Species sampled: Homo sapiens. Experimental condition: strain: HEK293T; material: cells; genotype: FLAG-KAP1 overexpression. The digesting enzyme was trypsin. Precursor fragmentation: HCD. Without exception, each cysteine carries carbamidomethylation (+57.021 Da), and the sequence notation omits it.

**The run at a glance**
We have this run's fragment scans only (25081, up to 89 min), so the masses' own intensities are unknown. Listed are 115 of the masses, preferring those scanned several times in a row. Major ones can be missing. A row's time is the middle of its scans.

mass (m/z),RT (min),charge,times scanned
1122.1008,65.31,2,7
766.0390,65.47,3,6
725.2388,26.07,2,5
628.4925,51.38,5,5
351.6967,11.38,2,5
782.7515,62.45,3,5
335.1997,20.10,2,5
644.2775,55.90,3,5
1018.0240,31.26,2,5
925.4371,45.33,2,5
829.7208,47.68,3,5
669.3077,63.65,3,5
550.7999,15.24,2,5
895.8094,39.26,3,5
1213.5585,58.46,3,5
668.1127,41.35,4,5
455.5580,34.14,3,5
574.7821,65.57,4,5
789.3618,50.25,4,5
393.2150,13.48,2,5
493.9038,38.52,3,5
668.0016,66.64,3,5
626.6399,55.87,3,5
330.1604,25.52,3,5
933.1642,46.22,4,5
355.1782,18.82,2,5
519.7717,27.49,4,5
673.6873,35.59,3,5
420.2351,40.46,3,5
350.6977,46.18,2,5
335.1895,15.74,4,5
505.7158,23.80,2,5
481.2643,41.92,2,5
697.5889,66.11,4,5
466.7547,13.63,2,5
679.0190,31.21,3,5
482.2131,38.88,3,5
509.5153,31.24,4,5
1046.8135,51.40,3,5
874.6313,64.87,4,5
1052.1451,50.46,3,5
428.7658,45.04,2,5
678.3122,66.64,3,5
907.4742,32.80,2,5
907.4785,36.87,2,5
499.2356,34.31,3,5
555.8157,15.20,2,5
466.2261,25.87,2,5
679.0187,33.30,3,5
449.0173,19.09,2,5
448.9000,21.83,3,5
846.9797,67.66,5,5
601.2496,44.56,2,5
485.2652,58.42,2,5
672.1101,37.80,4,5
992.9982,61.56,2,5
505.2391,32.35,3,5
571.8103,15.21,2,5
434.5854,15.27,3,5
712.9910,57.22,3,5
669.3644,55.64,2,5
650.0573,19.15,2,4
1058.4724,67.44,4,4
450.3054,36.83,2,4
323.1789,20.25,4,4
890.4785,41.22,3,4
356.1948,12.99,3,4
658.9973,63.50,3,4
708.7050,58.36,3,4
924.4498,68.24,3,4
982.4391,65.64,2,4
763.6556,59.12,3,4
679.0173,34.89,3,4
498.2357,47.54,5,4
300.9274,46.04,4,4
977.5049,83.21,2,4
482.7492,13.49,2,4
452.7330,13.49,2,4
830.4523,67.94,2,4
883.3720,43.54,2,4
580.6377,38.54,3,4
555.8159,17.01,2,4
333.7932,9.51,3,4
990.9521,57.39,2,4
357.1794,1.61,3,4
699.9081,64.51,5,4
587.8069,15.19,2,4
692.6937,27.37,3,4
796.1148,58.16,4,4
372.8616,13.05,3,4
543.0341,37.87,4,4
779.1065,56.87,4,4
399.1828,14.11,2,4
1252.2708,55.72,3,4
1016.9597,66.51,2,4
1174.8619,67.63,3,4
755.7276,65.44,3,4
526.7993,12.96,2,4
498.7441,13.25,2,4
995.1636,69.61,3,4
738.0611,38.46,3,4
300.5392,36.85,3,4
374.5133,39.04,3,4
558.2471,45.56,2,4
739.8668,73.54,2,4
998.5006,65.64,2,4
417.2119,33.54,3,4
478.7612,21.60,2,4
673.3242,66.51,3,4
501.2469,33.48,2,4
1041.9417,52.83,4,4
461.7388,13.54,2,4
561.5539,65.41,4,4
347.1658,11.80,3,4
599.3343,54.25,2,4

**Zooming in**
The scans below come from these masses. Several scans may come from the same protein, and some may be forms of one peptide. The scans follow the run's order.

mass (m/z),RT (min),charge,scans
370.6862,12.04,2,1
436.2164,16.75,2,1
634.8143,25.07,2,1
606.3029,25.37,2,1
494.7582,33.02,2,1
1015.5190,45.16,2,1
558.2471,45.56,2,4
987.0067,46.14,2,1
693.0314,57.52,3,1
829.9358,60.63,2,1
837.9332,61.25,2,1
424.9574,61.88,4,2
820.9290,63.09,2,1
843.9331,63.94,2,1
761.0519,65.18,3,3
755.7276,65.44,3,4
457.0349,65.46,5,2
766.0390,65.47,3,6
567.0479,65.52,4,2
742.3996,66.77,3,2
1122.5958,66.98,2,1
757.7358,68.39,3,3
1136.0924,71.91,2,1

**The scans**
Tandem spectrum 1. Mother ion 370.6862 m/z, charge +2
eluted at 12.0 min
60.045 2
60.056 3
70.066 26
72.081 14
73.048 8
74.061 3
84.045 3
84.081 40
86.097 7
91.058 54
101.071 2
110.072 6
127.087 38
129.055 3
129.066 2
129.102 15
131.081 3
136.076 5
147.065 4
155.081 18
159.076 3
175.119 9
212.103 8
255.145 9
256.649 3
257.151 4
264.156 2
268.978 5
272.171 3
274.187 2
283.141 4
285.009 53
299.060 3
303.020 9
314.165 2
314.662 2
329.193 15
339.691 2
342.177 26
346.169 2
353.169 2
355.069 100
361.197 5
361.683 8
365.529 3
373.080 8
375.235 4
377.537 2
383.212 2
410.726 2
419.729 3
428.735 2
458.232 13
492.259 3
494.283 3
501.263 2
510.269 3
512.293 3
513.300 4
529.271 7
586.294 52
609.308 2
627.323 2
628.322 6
Sequence: GPGAEGPR
Est. probability: 0.99
From: Transcription intermediary factor 1-beta (TRIM28, Q13263)
Ions assigned: 586.294 y6, 127.087 a2, 70.066 immonium P, 342.177 y7^2+, 155.081 b2, 329.193 y3, 458.232 y4, 255.145 y2-NH3, 175.119 y1, 361.683 parent-H2O^2+, 212.103 b3, 529.271 y5, 283.141 b4, 84.045 immonium E-H2O, 272.171 y2

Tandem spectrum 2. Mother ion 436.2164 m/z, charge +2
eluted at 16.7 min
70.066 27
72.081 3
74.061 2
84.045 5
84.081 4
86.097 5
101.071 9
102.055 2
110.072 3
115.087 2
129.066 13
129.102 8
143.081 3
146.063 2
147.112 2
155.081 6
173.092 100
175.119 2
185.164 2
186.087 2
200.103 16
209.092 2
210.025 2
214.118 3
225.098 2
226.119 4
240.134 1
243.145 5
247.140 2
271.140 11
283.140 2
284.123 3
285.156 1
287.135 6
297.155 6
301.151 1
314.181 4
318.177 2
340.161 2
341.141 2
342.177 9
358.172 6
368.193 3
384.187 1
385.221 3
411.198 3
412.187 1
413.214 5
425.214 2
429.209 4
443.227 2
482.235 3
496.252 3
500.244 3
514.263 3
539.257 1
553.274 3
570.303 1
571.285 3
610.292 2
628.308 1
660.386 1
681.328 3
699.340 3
Sequence: GAAAAATGQPG
Est. probability: 0.99
From: Transcription intermediary factor 1-beta (TRIM28, Q13263)
Ions assigned: 173.092 y2, 70.066 immonium P, 200.103 b3, 129.066 b2, 271.140 b4, 342.177 b5, 101.071 a2, 287.135 internal TGQ, 155.081 y2-H2O, 358.172 y4, 84.045 immonium Q-NH3, 413.214 b6, 243.145 a4, 226.119 internal QP, 314.181 a5, 681.328 b9-H2O, 143.081 internal AA, 553.274 b8-H2O, 496.252 b7-H2O, 514.263 b7, 385.221 a6, 699.340 b9, 214.118 internal AAA, 571.285 b8, 284.123 y3-NH3, 186.087 internal GQ, 283.140 y3-H2O, 74.061 immonium T, 115.087 internal AA-CO, 340.161 y4-H2O, 301.151 y3, 285.156 internal AAAA, 384.187 internal TGQP

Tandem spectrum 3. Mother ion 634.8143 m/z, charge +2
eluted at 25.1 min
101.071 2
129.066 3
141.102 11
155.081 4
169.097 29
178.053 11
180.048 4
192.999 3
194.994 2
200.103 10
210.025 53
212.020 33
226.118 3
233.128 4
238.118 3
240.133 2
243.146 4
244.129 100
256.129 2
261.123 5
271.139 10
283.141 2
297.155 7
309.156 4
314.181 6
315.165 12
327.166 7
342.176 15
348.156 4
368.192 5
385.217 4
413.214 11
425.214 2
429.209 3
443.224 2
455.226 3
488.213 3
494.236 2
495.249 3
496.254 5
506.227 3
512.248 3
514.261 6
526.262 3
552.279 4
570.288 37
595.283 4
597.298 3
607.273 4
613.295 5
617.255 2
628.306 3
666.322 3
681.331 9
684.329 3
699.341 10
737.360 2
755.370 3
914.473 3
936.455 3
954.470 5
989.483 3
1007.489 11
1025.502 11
Against scan 2, the neutral mass is about 397.20 Da heavier. Shared peaks include scan 2's b2, b3, b4, b5, b6, b7 and b9. Moved by the same mass: scan 2's y2 to 570.288 (y7 here), y4 to 755.370 (y9 here).
Sequence: GAAAAATGQPGTAPAG
Est. probability: 0.99
From: Transcription intermediary factor 1-beta (TRIM28, Q13263)
Ions assigned: 244.129 y3, 570.288 y7, 169.097 internal AP, 342.176 b5, 315.165 y4, 1025.502 b13, 141.102 internal AP-CO, 413.214 b6, 1007.489 b13-H2O, 200.103 b3, 699.341 b9, 271.139 b4, 681.331 b9-H2O, 327.166 internal PGTA, 297.155 y4-H2O, 314.181 a5, 514.261 b7, 496.254 b7-H2O, 954.470 b12, 243.146 a4, 155.081 internal PG, 385.217 a6, 552.279 y7-H2O, 936.455 b12-H2O, 129.066 b2, 238.118 internal PGT-H2O, 226.118 y3-H2O, 455.226 y6-H2O, 755.370 y9, 256.129 internal PGT, 240.133 internal APA, 283.141 internal GQP, 737.360 y9-H2O, 101.071 a2

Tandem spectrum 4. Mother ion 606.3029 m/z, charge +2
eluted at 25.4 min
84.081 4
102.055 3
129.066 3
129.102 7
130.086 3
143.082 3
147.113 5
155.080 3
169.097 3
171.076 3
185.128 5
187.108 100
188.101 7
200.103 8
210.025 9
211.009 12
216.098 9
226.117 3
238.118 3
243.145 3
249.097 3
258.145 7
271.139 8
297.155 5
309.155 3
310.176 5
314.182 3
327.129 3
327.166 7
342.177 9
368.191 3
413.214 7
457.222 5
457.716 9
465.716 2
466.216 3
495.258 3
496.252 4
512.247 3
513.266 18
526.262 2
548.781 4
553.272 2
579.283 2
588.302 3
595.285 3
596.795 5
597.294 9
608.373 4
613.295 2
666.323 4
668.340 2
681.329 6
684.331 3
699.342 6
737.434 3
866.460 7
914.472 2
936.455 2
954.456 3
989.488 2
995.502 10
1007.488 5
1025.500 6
Compared with scan 3, this peptide measures about 57.02 Da lighter. Recurring here: that scan's b2, b3, b4, b5, b6, b9, b12 and b13. Shifted by that mass: that scan's y3 to 187.108 (y2 here), y4 to 258.145 (y3 here), y7 to 513.266 (y6 here).
Sequence: GAAAAATGQPGTAPA
Est. probability: 0.99
From: Transcription intermediary factor 1-beta (TRIM28, Q13263)
Ions assigned: 187.108 y2, 513.266 y6, 342.177 b5, 597.294 parent-H2O^2+, 271.139 b4, 200.103 b3, 327.166 internal PGTA, 258.145 y3, 413.214 b6, 1025.500 b13, 699.342 b9, 681.329 b9-H2O, 1007.488 b13-H2O, 496.252 b7-H2O, 169.097 y2-H2O, 143.082 internal AA, 495.258 y6-H2O, 129.066 b2, 314.182 a5, 155.080 internal PG, 954.456 b12, 226.117 internal QP, 243.145 a4, 936.455 b12-H2O, 553.272 b8-H2O

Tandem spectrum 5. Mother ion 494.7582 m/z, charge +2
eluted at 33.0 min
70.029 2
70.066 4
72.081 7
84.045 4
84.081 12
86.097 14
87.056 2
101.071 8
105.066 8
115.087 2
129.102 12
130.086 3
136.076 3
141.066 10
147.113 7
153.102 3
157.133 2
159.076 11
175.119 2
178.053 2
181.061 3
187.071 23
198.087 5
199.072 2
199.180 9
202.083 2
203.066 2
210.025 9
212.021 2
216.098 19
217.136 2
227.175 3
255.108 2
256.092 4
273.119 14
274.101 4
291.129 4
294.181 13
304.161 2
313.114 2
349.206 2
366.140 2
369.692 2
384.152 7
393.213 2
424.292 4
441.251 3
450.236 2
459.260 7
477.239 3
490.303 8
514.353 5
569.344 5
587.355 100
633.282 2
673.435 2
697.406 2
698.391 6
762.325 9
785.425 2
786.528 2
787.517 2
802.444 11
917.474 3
Sequence: ADSQPPVFK
Est. probability: 0.99
From: Transcription intermediary factor 1-beta (TRIM28, Q13263)
Ions assigned: 587.355 y5, 187.071 b2, 216.098 internal SQ, 294.181 y2, 84.081 immonium K-NH3, 129.102 y1-H2O, 802.444 y7, 159.076 a2, 490.303 y4, 101.071 immonium Q, 147.113 y1, 384.152 b4-H2O, 72.081 immonium V, 698.391 y6-NH3, 198.087 internal SQ-H2O, 70.066 immonium P, 256.092 b3-H2O, 274.101 b3, 84.045 immonium Q-NH3, 441.251 internal PPVF, 917.474 y8, 130.086 y1-NH3, 393.213 y7-NH3^2+, 203.066 internal DS, 450.236 y8-H2O^2+, 785.425 y7-NH3

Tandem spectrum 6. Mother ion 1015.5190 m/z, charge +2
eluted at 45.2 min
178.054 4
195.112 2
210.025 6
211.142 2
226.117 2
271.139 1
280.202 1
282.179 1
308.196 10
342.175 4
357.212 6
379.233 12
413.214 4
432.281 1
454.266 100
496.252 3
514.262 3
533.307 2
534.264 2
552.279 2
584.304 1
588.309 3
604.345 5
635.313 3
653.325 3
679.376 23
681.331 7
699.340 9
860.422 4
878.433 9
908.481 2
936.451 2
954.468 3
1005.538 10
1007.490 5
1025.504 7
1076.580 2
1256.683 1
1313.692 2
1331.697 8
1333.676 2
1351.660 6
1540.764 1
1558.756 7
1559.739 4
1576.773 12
Against scan 3, this peptide measures about 761.41 Da heavier. The peaks in common include that scan's b4, b5, b6, b7, b9, b12 and b13. Moved by the same mass: that scan's y3 to 1005.538 (y12 here), y4 to 1076.580 (y13 here), y7 to 1331.697 (y16 here).
Sequence: GAAAAATGQPGTAPAGTPGAPPLAG
Est. probability: 0.90
From: Transcription intermediary factor 1-beta (TRIM28, Q13263)
Ions assigned: 454.266 y5, 679.376 y8, 379.233 internal APPL, 1576.773 b20, 1005.538 y12, 308.196 internal PPL, 699.340 b9, 1331.697 y16, 681.331 b9-H2O, 1025.504 b13, 1558.756 b20-H2O, 1351.660 b17, 357.212 y4, 1007.490 b13-H2O, 1559.739 b20-NH3, 413.214 b6, 342.175 b5, 514.262 b7, 954.468 b12, 496.252 b7-H2O, 1076.580 y13, 1313.692 y16-H2O, 908.481 y11, 226.117 internal QP, 533.307 internal PGAPPL, 211.142 internal PL, 195.112 internal PP, 936.451 b12-H2O, 271.139 b4, 282.179 internal PLA

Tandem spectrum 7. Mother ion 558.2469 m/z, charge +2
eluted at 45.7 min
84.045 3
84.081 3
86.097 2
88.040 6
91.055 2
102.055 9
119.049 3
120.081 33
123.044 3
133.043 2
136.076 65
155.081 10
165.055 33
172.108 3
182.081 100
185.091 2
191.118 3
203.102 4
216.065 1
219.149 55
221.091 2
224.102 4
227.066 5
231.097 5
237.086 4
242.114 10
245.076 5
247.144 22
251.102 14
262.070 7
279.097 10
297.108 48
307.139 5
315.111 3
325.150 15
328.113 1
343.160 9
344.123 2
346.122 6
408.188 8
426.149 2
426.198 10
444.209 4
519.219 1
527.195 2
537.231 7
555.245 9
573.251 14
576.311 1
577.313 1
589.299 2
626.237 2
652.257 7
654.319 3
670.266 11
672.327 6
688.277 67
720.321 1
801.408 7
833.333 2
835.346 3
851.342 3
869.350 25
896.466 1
Sequence: VFPGSTTEDY
Est. probability: 0.99
From: Transcription intermediary factor 1-beta (TRIM28, Q13263)
Ions assigned: 182.081 y1, 136.076 immonium Y, 219.149 a2, 297.108 y2, 120.081 immonium F, 869.350 y8, 247.144 b2, 573.251 internal PGSTTE, 242.114 internal PGS, 279.097 y2-H2O, 155.081 internal PG, 343.160 internal PGST, 102.055 immonium E, 346.122 internal TED, 88.040 immonium D, 231.097 internal TE, 245.076 internal ED, 227.066 internal ED-H2O, 203.102 internal TT, 444.209 internal PGSTT, 224.102 internal PGS-H2O, 84.045 immonium E-H2O, 851.342 y8-H2O, 589.299 b6, 426.149 y3, 185.091 internal TT-H2O, 527.195 y4, 328.113 internal TED-H2O

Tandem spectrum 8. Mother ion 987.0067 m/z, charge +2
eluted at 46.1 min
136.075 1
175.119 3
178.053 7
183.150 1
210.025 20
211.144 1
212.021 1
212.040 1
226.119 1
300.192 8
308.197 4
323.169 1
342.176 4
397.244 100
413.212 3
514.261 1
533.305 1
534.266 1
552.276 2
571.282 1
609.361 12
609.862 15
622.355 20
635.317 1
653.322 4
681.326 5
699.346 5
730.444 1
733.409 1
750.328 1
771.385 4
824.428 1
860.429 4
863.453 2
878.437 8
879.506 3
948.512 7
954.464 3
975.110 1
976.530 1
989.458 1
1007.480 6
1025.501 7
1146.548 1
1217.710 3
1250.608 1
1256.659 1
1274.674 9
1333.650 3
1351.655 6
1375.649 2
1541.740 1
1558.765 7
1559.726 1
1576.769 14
Relative to scan 6, the neutral mass is about 57.02 Da lighter. Shared peaks include that scan's b5, b6, b7, b9, b12, b13, b17 and b20. Shifted by that mass: that scan's y4 to 300.192 (y3 here), y5 to 397.244 (y4 here), y8 to 622.355 (y7 here), y12 to 948.512 (y11 here), y16 to 1274.674 (y15 here).
Sequence: GAAAAATGQPGTAPAGTPGAPPLA
Est. probability: 0.90
From: Transcription intermediary factor 1-beta (TRIM28, Q13263)
Ions assigned: 397.244 y4, 622.355 y7, 1576.769 b20, 1274.674 y15, 300.192 y3, 948.512 y11, 1558.765 b20-H2O, 1025.501 b13, 1007.480 b13-H2O, 1351.655 b17, 699.346 b9, 681.326 b9-H2O, 308.197 internal PPL, 342.176 b5, 413.212 b6, 1333.650 b17-H2O, 954.464 b12, 514.261 b7, 211.144 internal PL, 226.119 internal QP, 1250.608 b16, 533.305 internal PGAPPL, 183.150 internal PL-CO, 1559.726 b20-NH3, 571.282 b8, 323.169 internal PGAP, 1256.659 y15-H2O

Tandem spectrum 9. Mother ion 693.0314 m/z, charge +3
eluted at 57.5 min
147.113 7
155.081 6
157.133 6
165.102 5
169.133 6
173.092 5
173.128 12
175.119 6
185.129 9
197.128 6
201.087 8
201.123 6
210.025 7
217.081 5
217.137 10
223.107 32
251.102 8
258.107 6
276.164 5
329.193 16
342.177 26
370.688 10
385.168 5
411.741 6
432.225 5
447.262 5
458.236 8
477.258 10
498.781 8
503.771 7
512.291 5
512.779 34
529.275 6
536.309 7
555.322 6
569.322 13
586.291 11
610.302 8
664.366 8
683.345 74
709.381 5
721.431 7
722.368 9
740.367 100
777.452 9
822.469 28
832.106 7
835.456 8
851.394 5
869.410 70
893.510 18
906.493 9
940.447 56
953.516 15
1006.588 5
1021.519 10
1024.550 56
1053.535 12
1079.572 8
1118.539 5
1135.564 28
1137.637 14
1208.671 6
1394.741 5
Compared with scan 1, this peptide measures about 1336.71 Da heavier. Shared peaks include that scan's b2, y1, y3, y4, y5, y6 and y7^2+.
Sequence: GPETKPVLMALAEGPGAEGPR
Est. probability: 0.99
From: Transcription intermediary factor 1-beta (TRIM28, Q13263)
Ions assigned: 740.367 y8, 683.345 y7, 869.410 y9, 1024.550 b10, 940.447 y10, 512.779 b10^2+, 822.469 b8, 342.177 y7^2+, 329.193 y3, 953.516 b9, 1137.637 b11, 569.322 b11^2+, 1053.535 y11, 586.291 y6, 477.258 b9^2+, 370.688 y8^2+, 185.129 internal AL, 722.368 y8-H2O, 201.087 internal AE, 458.236 y4, 503.771 b10-H2O^2+, 411.741 b8^2+, 175.119 y1, 169.133 internal PV-CO, 155.081 b2, 258.107 internal AEG, 1208.671 b12, 529.275 y5, 157.133 internal AL-CO, 197.128 internal PV, 851.394 y9-H2O, 173.092 internal AE-CO, 1394.741 b14, 709.381 b7, 512.291 internal PVLMA, 385.168 b4, 165.102 y3^2+

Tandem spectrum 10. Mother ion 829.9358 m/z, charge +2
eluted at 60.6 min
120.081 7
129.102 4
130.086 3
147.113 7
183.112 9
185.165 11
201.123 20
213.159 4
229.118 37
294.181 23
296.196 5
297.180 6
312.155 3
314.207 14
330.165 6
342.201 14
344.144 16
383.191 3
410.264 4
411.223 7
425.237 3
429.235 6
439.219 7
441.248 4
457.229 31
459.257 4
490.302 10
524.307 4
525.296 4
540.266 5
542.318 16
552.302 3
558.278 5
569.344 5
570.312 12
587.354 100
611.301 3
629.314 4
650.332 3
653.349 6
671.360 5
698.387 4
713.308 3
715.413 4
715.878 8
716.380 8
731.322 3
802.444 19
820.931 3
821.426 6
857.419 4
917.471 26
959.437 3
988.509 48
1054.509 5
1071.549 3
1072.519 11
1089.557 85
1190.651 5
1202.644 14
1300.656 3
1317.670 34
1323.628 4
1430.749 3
Relative to scan 5, this peptide measures about 670.36 Da heavier. The peaks in common include that scan's y1, y2, y4, y5, y7 and y8. Shifted by that mass: that scan's b2 to 857.419 (b8 here).
Sequence: LDLDLTADSQPPVFK
Est. probability: 0.99
From: Transcription intermediary factor 1-beta (TRIM28, Q13263)
Ions assigned: 587.354 y5, 1089.557 y10, 988.509 y9, 229.118 b2, 1317.670 y12, 457.229 b4, 917.471 y8, 294.181 y2, 201.123 a2, 802.444 y7, 344.144 internal DLD, 542.318 a5, 1202.644 y11, 342.201 b3, 314.207 a3, 570.312 b5, 1072.519 b10, 490.302 y4, 716.380 y13^2+ M+1, 715.878 y13^2+, 439.219 b4-H2O, 147.113 y1, 120.081 immonium F, 429.235 a4, 821.426 parent-NH3^2+, 330.165 internal DLT, 653.349 b6-H2O, 1054.509 b10-H2O, 671.360 b6, 129.102 y1-H2O, 857.419 b8, 441.248 internal PPVF, 698.387 y6-NH3, 715.413 y6, 312.155 internal DLT-H2O, 1430.749 y13, 1071.549 y10-H2O, 130.086 y1-NH3, 552.302 b5-H2O, 820.931 parent-H2O^2+, 650.332 y12-H2O^2+

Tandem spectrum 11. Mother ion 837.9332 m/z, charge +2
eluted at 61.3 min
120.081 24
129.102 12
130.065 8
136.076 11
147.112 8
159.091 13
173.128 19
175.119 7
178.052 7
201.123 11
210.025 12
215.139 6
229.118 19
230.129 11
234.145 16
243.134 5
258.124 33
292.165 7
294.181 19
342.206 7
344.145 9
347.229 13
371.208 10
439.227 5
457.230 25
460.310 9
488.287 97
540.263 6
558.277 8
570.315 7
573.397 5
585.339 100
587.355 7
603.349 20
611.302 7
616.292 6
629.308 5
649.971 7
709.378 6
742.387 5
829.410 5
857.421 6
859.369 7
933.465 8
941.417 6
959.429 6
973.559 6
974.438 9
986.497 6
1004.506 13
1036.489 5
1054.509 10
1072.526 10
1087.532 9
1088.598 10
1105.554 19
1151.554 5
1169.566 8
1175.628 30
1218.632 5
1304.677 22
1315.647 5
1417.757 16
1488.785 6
Sequence: LDLDLTADSQPP(ox)VFK
Est. probability: 0.45
Not ruled out: LDLDLTADSQP(ox)PVFK (prob. 0.30); anything else (prob. 0.25)
From: Transcription intermediary factor 1-beta (TRIM28, Q13263), if the peptide is right
Ions assigned (top candidate): 488.287 y4-H2O, 457.230 b4, 120.081 immonium F, 603.349 y5, 294.181 y2, 229.118 b2, 1105.554 y10, 1004.506 y9, 129.102 y1-H2O, 201.123 a2, 1054.509 b10-H2O, 1072.526 b10, 1087.532 y10-H2O, 344.145 internal DLD, 1169.566 b11, 147.112 y1, 933.465 y8, 342.206 b3, 570.315 b5, 986.497 y9-H2O, 857.421 b8, 742.387 b7, 1315.647 y12-H2O, 1151.554 b11-H2O, 829.410 parent-NH3^2+, 1218.632 y11

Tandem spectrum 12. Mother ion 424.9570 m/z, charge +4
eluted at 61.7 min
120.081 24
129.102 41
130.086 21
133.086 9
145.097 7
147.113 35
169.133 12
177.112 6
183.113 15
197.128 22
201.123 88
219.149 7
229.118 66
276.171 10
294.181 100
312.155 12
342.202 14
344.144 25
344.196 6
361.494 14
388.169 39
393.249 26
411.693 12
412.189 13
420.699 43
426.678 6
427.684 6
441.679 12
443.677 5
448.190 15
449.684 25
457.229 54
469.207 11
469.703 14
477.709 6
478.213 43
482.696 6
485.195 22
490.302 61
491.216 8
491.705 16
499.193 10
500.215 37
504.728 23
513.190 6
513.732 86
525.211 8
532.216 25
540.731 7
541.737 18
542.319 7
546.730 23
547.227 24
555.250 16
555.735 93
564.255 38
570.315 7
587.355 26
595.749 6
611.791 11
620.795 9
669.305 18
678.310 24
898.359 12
Relative to scan 10, this peptide measures about 37.94 Da heavier. Shared peaks include scan 10's b2, b3, b4, b5, y1, y2, y4 and y5.
Sequence: LDLDLTADSQPPVFK plus a calcium ion in place of two protons (+37.947 Da), site not determined
Est. probability: 0.90
From: Transcription intermediary factor 1-beta (TRIM28, Q13263)
Ions assigned: 294.181 y2, 201.123 a2, 513.732 y9^2+, 229.118 b2, 490.302 y4, 457.229 b4, 478.213 y8^2+, 420.699 parent-NH3^4+, 129.102 y1-H2O, 564.255 y10^2+, 147.113 y1, 587.355 y5, 393.249 y3, 344.144 internal DLD, 120.081 immonium F, 678.310 y12^2+, 504.728 y9-H2O^2+, 197.128 y3^2+, 130.086 y1-NH3, 669.305 y12-H2O^2+, 555.250 y10-H2O^2+, 342.202 b3, 469.703 y8-NH3^2+, 469.207 y8-H2O^2+, 611.791 y11-H2O^2+, 276.171 y2-H2O, 620.795 y11^2+, 542.319 a5, 570.315 b5, 344.196 internal PVF

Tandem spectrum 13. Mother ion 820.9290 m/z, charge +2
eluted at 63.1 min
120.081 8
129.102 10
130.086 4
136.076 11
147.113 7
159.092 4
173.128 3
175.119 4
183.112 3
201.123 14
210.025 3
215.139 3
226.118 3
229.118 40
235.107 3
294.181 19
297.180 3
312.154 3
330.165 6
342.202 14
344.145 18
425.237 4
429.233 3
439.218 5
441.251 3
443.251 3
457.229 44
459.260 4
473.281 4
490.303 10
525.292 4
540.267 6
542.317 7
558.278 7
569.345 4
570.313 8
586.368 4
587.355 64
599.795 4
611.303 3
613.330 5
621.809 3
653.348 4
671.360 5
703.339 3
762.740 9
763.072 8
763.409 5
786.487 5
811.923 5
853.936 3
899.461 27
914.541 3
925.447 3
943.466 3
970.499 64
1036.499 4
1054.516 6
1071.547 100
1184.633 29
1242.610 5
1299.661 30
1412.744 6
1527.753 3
Relative to scan 10, the neutral mass is about 18.01 Da lighter. The peaks in common include that scan's b3, b4, b5, b6, y1, y2, y4 and y5. Shifted by that mass: scan 10's y8 to 899.461, y9 to 970.499, y10 to 1071.547, y11 to 1184.633, y12 to 1299.661.
Sequence: LDLDLTAD(-h2o)SQPPVFK
Est. probability: 0.55
Not ruled out: LDLDLTADS(-h2o)QPPVFK (prob. 0.30)
From: Transcription intermediary factor 1-beta (TRIM28, Q13263)
Ions assigned (top candidate): 1071.547 y10, 587.355 y5, 970.499 y9, 457.229 b4, 229.118 b2, 1299.661 y12, 1184.633 y11, 899.461 y8, 294.181 y2, 344.145 internal DLD, 201.123 a2, 342.202 b3, 129.102 y1-H2O, 490.303 y4, 570.313 b5, 120.081 immonium F, 542.317 a5, 147.113 y1, 1412.744 y13, 330.165 internal DLT, 811.923 parent-H2O^2+, 439.218 b4-H2O, 671.360 b6, 653.348 b6-H2O, 130.086 y1-NH3, 1036.499 b10-H2O, 226.118 internal QP, 312.154 internal DLT-H2O, 443.251 internal LDLT, 429.233 a4, 215.139 internal LT, 441.251 internal PPVF

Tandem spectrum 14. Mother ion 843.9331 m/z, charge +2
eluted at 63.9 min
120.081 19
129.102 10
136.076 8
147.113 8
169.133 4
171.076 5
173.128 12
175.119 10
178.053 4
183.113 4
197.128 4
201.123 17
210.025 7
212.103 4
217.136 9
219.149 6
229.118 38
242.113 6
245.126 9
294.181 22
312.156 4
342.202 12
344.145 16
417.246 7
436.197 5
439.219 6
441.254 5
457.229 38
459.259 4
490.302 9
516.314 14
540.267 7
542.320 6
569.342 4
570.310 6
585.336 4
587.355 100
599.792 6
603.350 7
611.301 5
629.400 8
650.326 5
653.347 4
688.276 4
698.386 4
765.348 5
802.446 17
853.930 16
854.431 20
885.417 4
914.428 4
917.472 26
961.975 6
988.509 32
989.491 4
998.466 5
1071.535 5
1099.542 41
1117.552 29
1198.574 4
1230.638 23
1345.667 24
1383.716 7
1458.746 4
Relative to scan 10, this peptide measures about 27.99 Da heavier. Shared peaks include that scan's b5, y1, y2, y4, y5, y7, y8 and y9. Shifted by that mass: scan 10's b8 to 885.417, y10 to 1117.552, y11 to 1230.638, y12 to 1345.667, y13 to 1458.746.
Sequence: LDLDLT(fo)ADSQPPVFK
Est. probability: 0.90
From: Transcription intermediary factor 1-beta (TRIM28, Q13263)
Ions assigned: 587.355 y5, 1099.542 y10-H2O, 457.229 b4, 229.118 b2, 988.509 y9, 1117.552 y10, 917.472 y8, 1345.667 y12, 1230.638 y11, 294.181 y2, 120.081 immonium F, 201.123 a2, 802.446 y7, 344.145 internal DLD, 342.202 b3, 129.102 y1-H2O, 490.302 y4, 147.113 y1, 570.310 b5, 542.320 a5, 439.219 b4-H2O, 1458.746 y13, 169.133 internal PV-CO, 885.417 b8, 698.386 y6-NH3, 197.128 internal PV

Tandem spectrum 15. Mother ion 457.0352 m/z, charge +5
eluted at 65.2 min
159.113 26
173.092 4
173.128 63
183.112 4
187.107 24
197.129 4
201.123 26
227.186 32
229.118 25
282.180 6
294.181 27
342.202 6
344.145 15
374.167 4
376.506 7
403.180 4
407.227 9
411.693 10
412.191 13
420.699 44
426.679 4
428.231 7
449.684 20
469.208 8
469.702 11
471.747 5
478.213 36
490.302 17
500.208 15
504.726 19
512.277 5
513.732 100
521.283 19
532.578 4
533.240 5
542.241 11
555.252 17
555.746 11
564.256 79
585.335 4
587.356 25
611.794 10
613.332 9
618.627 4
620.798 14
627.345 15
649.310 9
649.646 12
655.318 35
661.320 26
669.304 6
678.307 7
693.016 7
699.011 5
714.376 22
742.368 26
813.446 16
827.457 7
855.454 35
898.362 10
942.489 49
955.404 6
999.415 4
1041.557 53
Relative to scan 10, the neutral mass is about 622.28 Da heavier. Shared peaks include that scan's y2, y4 and y5.
Sequence: VSLERLDLDLTADSQPPVFK plus a potassium ion in place of a proton (+37.956 Da), site not determined
Est. probability: 0.90
From: Transcription intermediary factor 1-beta (TRIM28, Q13263)
Ions assigned: 513.732 y9^2+, 564.256 y10^2+, 173.128 internal SL-CO, 1041.557 b9, 478.213 y8^2+, 294.181 y2, 159.113 a2, 661.320 y17^3+, 201.123 internal SL, 587.356 y5, 229.118 internal LD, 187.107 b2, 521.283 b9^2+, 504.726 y9-H2O^2+, 490.302 y4, 555.252 y10-H2O^2+, 813.446 b7, 344.145 internal DLD, 620.798 y11^2+, 555.746 y10-NH3^2+, 469.702 y8-NH3^2+, 611.794 y11-H2O^2+, 407.227 b7^2+, 469.208 y8-H2O^2+, 678.307 y12^2+, 669.304 y12-H2O^2+, 342.202 internal LDL, 282.180 b3-H2O, 512.277 b9-H2O^2+, 699.011 y18^3+, 183.112 internal SL-H2O, 585.335 b5, 173.092 internal TA, 197.129 y3^2+

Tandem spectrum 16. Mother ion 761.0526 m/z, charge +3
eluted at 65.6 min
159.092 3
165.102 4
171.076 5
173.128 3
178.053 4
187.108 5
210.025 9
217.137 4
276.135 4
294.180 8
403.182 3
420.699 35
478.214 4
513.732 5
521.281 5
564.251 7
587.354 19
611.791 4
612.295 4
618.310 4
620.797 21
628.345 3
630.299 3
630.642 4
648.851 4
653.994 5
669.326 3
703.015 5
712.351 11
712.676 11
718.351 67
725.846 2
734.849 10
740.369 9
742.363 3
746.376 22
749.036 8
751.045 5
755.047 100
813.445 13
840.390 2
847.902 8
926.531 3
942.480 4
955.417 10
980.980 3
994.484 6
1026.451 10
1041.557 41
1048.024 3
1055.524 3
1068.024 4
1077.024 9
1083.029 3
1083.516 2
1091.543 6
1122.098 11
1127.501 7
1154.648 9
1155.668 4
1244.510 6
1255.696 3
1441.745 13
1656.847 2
Same neutral mass as scan 15, in a different charge state and at about the same time. Recurring here: scan 15's b9, b9^2+, y2, y5, y8^2+, y9^2+, y10^2+ and y11^2+.
Sequence: VSLERLDLDLTADSQPPVFK with a potassium ion in place of a proton (+37.956 Da); the site is not settled
Est. probability: 0.90
From: Transcription intermediary factor 1-beta (TRIM28, Q13263)
Ions assigned: 755.047 parent-H2O^3+, 1041.557 b9, 620.797 y11^2+, 587.354 y5, 813.445 b7, 734.849 y13^2+, 955.417 y8, 1026.451 y9, 740.369 b13^2+, 1154.648 b10, 847.902 b15^2+, 294.180 y2, 564.251 y10^2+, 1127.501 y10, 1091.543 y19^2+, 994.484 b18^2+, 521.281 b9^2+, 513.732 y9^2+, 187.108 b2, 612.295 y11-NH3^2+, 1068.024 b19^2+, 611.791 y11-H2O^2+, 478.214 y8^2+, 926.531 b8, 628.345 b11^2+, 1083.029 y19-NH3^2+, 1255.696 b11, 1048.024 y18^2+, 840.390 y15-NH3^2+, 725.846 y13-H2O^2+

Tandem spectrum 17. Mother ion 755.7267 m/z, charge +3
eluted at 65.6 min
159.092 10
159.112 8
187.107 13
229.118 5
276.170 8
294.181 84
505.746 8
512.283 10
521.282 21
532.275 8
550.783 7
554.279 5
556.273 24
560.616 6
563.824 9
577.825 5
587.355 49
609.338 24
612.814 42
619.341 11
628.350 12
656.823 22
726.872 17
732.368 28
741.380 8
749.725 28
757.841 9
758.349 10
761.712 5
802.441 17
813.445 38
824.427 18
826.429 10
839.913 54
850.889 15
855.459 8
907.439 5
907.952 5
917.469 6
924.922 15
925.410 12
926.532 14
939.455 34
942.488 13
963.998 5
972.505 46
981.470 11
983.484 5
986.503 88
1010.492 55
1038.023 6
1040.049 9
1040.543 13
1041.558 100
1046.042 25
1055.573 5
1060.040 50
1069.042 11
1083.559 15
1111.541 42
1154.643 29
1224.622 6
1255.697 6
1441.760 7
Relative to scan 16, the neutral mass is about 15.98 Da lighter. Recurring here: that scan's b8, b9, b9^2+, b10, b11, b11^2+, y2 and y5. Shifted by that mass, divided by the ion's charge: that scan's b13^2+ to 732.368, b15^2+ to 839.913, b18^2+ to 986.503, b19^2+ to 1060.040, y8 to 939.455.
Sequence: VSLERLDLDLTADSQPPVFK with a sodium ion in place of a proton (+21.982 Da) (unlocalised)
Est. probability: 0.90
From: Transcription intermediary factor 1-beta (TRIM28, Q13263)
Ions assigned: 1041.558 b9, 986.503 b18^2+, 294.181 y2, 1010.492 y9, 839.913 b15^2+, 1060.040 b19^2+, 587.355 y5, 1111.541 y10, 612.814 y11^2+, 813.445 b7, 939.455 y8, 1154.643 b10, 732.368 b13^2+, 749.725 parent-H2O^3+, 556.273 y10^2+, 521.282 b9^2+, 726.872 y13^2+, 802.441 y7, 1083.559 y19^2+, 926.532 b8, 187.107 b2, 1040.543 y18^2+ M+1, 628.350 b11^2+, 619.341 b11-H2O^2+, 512.283 b9-H2O^2+, 1040.049 y18^2+, 159.112 a2, 505.746 y9^2+, 276.170 y2-H2O, 1224.622 y11, 1255.697 b11, 577.825 b10^2+, 229.118 internal LD

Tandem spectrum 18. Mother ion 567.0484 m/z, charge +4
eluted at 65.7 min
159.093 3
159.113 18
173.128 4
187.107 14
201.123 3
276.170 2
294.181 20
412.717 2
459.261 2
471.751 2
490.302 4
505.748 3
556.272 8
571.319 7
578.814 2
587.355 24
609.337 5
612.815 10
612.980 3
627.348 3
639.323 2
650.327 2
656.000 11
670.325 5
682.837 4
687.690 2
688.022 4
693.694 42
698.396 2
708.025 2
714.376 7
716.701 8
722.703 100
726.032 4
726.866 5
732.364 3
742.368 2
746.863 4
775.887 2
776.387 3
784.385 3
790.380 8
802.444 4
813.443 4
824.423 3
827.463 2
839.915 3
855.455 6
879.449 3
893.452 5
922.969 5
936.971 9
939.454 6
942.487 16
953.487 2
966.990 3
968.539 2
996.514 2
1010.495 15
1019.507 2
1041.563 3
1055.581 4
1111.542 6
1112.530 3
The same neutral mass as scan 17, at another charge and at about the same time. Recurring here: scan 17's y7, y8, y9, y9^2+, y10, y10^2+, y11^2+ and y13^2+.
Sequence: VSLERLDLDLTADSQPPVFK and a sodium ion in place of a proton (+21.982 Da), position not fixed by the fragments
Est. probability: 0.90
From: Transcription intermediary factor 1-beta (TRIM28, Q13263)
Ions assigned: 722.703 y19^3+, 693.694 y18^3+, 587.355 y5, 294.181 y2, 159.113 a2, 1010.495 y9, 187.107 b2, 656.000 y17^3+, 612.815 y11^2+, 936.971 b17^2+, 556.272 y10^2+, 939.454 y8, 1111.542 y10, 670.325 y12^2+, 726.866 y13^2+, 490.302 y4, 813.443 b7, 173.128 internal SL-CO, 802.444 y7, 201.123 internal SL, 612.980 y16^3+, 1041.563 b9, 784.385 y14^2+, 776.387 b14^2+ M+1, 839.915 b15^2+, 505.748 y9^2+, 732.364 b13^2+, 276.170 y2-H2O, 775.887 b14^2+

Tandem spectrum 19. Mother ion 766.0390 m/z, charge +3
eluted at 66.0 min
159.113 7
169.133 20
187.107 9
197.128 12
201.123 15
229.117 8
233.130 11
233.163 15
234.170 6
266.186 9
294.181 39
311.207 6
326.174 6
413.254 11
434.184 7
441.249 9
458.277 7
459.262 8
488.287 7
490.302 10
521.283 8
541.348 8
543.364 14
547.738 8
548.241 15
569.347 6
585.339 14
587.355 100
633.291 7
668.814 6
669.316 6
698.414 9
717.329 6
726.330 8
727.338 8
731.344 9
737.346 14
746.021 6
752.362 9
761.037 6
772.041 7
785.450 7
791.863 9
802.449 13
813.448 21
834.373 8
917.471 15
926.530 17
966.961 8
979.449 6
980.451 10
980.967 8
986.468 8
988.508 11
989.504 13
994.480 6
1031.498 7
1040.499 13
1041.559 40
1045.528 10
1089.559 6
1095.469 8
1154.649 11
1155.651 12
Relative to scan 15, the neutral mass is about 14.96 Da heavier. Recurring here: that scan's b2, b5, b7, y2, y3^2+, y4 and y5.
Sequence: VSLERLDLDLTADSQPPVFK and an iron(III) ion in place of three protons (+52.911 Da), position not fixed by the fragments
Est. probability: 0.90
From: Transcription intermediary factor 1-beta (TRIM28, Q13263)
Ions assigned: 587.355 y5, 294.181 y2, 813.448 b7, 926.530 b8, 917.471 y8, 585.339 b5, 802.449 y7, 989.504 y9 M+1, 197.128 y3^2+, 988.508 y9, 490.302 y4, 441.249 internal PPVF, 187.107 b2, 698.414 b6, 547.738 b9^2+, 785.450 a7, 159.113 a2, 1089.559 y10

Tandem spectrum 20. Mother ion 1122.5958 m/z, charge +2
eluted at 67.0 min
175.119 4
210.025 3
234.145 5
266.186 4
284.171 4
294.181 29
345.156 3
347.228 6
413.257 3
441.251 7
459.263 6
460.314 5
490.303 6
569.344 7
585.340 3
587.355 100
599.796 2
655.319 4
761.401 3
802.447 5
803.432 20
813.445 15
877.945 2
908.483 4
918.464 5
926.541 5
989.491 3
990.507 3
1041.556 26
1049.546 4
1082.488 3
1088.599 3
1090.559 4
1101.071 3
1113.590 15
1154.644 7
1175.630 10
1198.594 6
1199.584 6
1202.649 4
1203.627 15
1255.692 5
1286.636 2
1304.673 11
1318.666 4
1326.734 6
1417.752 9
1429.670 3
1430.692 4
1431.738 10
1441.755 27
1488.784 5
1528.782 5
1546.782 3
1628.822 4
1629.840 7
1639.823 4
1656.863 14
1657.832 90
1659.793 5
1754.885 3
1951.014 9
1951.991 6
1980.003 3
Relative to scan 17, the neutral mass is about 20.98 Da lighter. Shared peaks include scan 17's b7, b8, b9, b10, b11, y2 and y5. Moved by the same mass, divided by the ion's charge: scan 17's b19^2+ to 1049.546, y8 to 918.464, y9 to 989.491, y10 to 1090.559, y11 to 1203.627.
Sequence: VSLERLDLDLTADSQ(deam)PPVFK
Est. probability: 0.99
From: Transcription intermediary factor 1-beta (TRIM28, Q13263)
Ions assigned: 587.355 y5, 1657.832 b15, 294.181 y2, 1441.755 b13, 1041.556 b9, 803.432 y7, 1203.627 y11, 813.445 b7, 1113.590 parent-H2O^2+, 1431.738 y13, 1951.014 b18, 1629.840 a15, 441.251 internal PPVF, 1154.644 b10, 490.303 y4, 1326.734 b12, 926.541 b8, 1255.692 b11, 1528.782 b14, 918.464 y8, 908.483 y16^2+, 1090.559 y10, 1639.823 b15-H2O, 1049.546 b19^2+, 1318.666 y12, 1754.885 b16, 989.491 y9, 585.340 b5, 1546.782 y14, 877.945 b16^2+

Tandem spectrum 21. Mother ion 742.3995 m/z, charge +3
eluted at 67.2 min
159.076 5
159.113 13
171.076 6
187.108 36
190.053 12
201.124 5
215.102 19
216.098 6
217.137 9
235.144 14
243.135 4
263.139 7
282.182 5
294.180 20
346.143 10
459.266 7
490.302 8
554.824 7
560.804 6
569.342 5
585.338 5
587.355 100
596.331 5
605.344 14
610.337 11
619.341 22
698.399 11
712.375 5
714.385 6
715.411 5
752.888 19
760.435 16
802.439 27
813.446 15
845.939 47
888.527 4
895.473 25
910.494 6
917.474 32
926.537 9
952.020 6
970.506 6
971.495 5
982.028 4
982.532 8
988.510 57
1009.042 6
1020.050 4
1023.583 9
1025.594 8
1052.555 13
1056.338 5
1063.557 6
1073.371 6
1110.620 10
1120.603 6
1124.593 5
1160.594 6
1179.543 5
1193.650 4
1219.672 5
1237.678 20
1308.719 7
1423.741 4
Relative to scan 20, the neutral mass is about 19.00 Da lighter. Shared peaks include that scan's b5, b7, b8, y2, y4 and y5.
Sequence: VSLERLDLD(-h2o)LTADSQPPVFK
Est. probability: 0.55
Not ruled out: VSLERLDLDLT(-h2o)ADSQPPVFK (prob. 0.35)
From: Transcription intermediary factor 1-beta (TRIM28, Q13263)
Ions assigned (top candidate): 587.355 y5, 988.510 y9, 187.108 b2, 917.474 y8, 802.439 y7, 619.341 b11^2+, 294.180 y2, 1237.678 b11, 813.446 b7, 159.113 a2, 610.337 b11-H2O^2+, 926.537 b8, 490.302 y4, 1308.719 b12, 1063.557 y19^2+, 216.098 internal SQ, 970.506 y9-H2O, 1219.672 b11-H2O, 715.411 y6, 201.124 internal SL, 712.375 b13^2+, 282.182 b3-H2O, 585.338 b5, 1423.741 b13, 243.135 internal LE, 1020.050 y18^2+

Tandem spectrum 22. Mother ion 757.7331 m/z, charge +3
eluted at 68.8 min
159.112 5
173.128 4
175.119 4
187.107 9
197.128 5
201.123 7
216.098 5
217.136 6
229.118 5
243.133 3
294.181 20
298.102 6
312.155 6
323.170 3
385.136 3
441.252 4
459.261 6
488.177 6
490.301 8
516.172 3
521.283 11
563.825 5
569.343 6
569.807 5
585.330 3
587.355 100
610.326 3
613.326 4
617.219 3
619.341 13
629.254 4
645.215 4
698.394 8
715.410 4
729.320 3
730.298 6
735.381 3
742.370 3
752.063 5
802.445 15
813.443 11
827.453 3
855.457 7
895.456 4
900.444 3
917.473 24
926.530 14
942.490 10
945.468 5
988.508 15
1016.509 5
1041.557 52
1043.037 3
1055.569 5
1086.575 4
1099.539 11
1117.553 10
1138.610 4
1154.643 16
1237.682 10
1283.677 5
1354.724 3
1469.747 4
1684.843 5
Against scan 14, this peptide measures about 584.33 Da heavier. Shared peaks include that scan's y2, y4, y5, y7, y8, y9 and y10. Shifted by that mass: scan 14's b2 to 813.443 (b7 here), b3 to 926.530 (b8 here), b4 to 1041.557 (b9 here), b5 to 1154.643 (b10 here), b8 to 1469.747 (b13 here).
Sequence: VSLERLDLDLT(fo)ADSQPPVFK
Est. probability: 0.90
From: Transcription intermediary factor 1-beta (TRIM28, Q13263)
Ions assigned: 587.355 y5, 1041.557 b9, 917.473 y8, 294.181 y2, 1154.643 b10, 802.445 y7, 988.508 y9, 926.530 b8, 521.283 b9^2+, 813.443 b7, 1099.539 y10-H2O, 1117.553 y10, 187.107 b2, 490.301 y4, 201.123 internal SL, 216.098 internal SQ, 159.112 a2, 1283.677 b11, 229.118 internal LD, 1684.843 b15, 752.063 parent-NH3^3+, 197.128 y3^2+, 441.252 internal PPVF, 1469.747 b13, 715.410 y6, 173.128 internal SL-CO, 735.381 b13^2+, 323.170 internal QPP, 243.133 internal LE, 1043.037 y18^2+, 900.444 y8-NH3, 585.330 b5, 1354.724 b12

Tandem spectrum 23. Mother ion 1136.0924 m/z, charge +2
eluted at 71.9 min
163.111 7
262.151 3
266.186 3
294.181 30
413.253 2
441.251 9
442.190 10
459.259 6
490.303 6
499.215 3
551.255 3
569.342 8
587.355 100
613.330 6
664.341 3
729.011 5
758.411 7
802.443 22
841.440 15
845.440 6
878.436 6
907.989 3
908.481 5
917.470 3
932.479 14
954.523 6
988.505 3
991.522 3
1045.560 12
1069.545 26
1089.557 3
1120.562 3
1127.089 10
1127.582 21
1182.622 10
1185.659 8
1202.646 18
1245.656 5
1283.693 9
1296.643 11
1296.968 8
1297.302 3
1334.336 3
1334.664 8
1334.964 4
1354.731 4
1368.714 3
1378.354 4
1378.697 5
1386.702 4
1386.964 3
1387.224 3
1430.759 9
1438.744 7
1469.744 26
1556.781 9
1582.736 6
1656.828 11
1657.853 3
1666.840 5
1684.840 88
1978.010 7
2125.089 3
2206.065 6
Same neutral mass as scan 22, at another charge, but 3 min later. A modification may sit on another residue here, which would move the fragments between the two sites. Shared peaks include that scan's b13, b15, y2, y4, y5, y7, y8 and y9.
Sequence: VS(fo)LERLDLDLTADSQPPVFK
Est. probability: 0.55
Not ruled out: (fo)-VSLERLDLDLTADSQPPVFK (prob. 0.30); anything else (prob. 0.15)
From: Transcription intermediary factor 1-beta (TRIM28, Q13263)
Ions assigned (top candidate): 587.355 y5, 1684.840 b15, 294.181 y2, 1069.545 b9, 1469.744 b13, 802.443 y7, 1127.582 parent-NH3^2+, 1202.646 y11, 841.440 b7, 1182.622 b10, 1127.089 parent-H2O^2+, 1430.759 y13, 1283.693 b11, 441.251 internal PPVF, 1556.781 b14, 1978.010 b18, 954.523 b8, 613.330 b5, 490.303 y4, 1666.840 b15-H2O, 1354.731 b12, 1089.557 y10, 917.470 y8, 907.989 y16^2+, 2125.089 b19, 988.505 y9

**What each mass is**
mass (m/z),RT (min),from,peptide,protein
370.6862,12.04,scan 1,GPGAEGPR,TRIM28
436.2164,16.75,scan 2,GAAAAATGQPG,TRIM28
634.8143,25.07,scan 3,GAAAAATGQPGTAPAG,TRIM28
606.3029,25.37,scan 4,GAAAAATGQPGTAPA,TRIM28
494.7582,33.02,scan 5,ADSQPPVFK,TRIM28
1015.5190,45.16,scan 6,GAAAAATGQPGTAPAGTPGAPPLAG,TRIM28
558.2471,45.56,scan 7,VFPGSTTEDY,TRIM28
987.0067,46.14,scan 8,GAAAAATGQPGTAPAGTPGAPPLA,TRIM28
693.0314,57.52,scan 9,GPETKPVLMALAEGPGAEGPR,TRIM28
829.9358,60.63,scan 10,LDLDLTADSQPPVFK,TRIM28
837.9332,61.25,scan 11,LDLDLTADSQPP(ox)VFK (only a guess),"TRIM28, if the peptide is right"
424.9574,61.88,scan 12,LDLDLTADSQPPVFK with a calcium ion in place of two protons (+37.947 Da) (unlocalised),TRIM28
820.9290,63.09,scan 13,LDLDLTAD(-h2o)SQPPVFK (site uncertain),TRIM28
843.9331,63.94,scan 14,LDLDLT(fo)ADSQPPVFK,TRIM28
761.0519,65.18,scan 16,VSLERLDLDLTADSQPPVFK + a potassium ion in place of a proton (+37.956 Da) (site open),TRIM28
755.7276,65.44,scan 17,VSLERLDLDLTADSQPPVFK + a sodium ion in place of a proton (+21.982 Da) (site open),TRIM28
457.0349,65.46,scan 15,"VSLERLDLDLTADSQPPVFK, carrying a potassium ion in place of a proton (+37.956 Da) at an undetermined site",TRIM28
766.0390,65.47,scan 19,VSLERLDLDLTADSQPPVFK with an iron(III) ion in place of three protons (+52.911 Da); the site is not settled,TRIM28
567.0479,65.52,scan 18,"VSLERLDLDLTADSQPPVFK plus a sodium ion in place of a proton (+21.982 Da), site not determined",TRIM28
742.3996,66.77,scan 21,VSLERLDLD(-h2o)LTADSQPPVFK (site uncertain),TRIM28
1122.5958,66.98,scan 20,VSLERLDLDLTADSQ(deam)PPVFK,TRIM28
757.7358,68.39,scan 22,VSLERLDLDLT(fo)ADSQPPVFK,TRIM28
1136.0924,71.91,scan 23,VS(fo)LERLDLDLTADSQPPVFK (site uncertain),TRIM28

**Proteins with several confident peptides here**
- Scans 1, 2, 3, 4, 5, 6, 7, 8, 9, 10, 12, 13, 14, 15, 16, 17, 18, 19, 20, 21, 22 and 23: 11 peptides of Transcription intermediary factor 1-beta (TRIM28, Q13263). These scans cover residues 488-517, 525-549 and 571-591 of its 835 residues. Scan 11 may belong here too.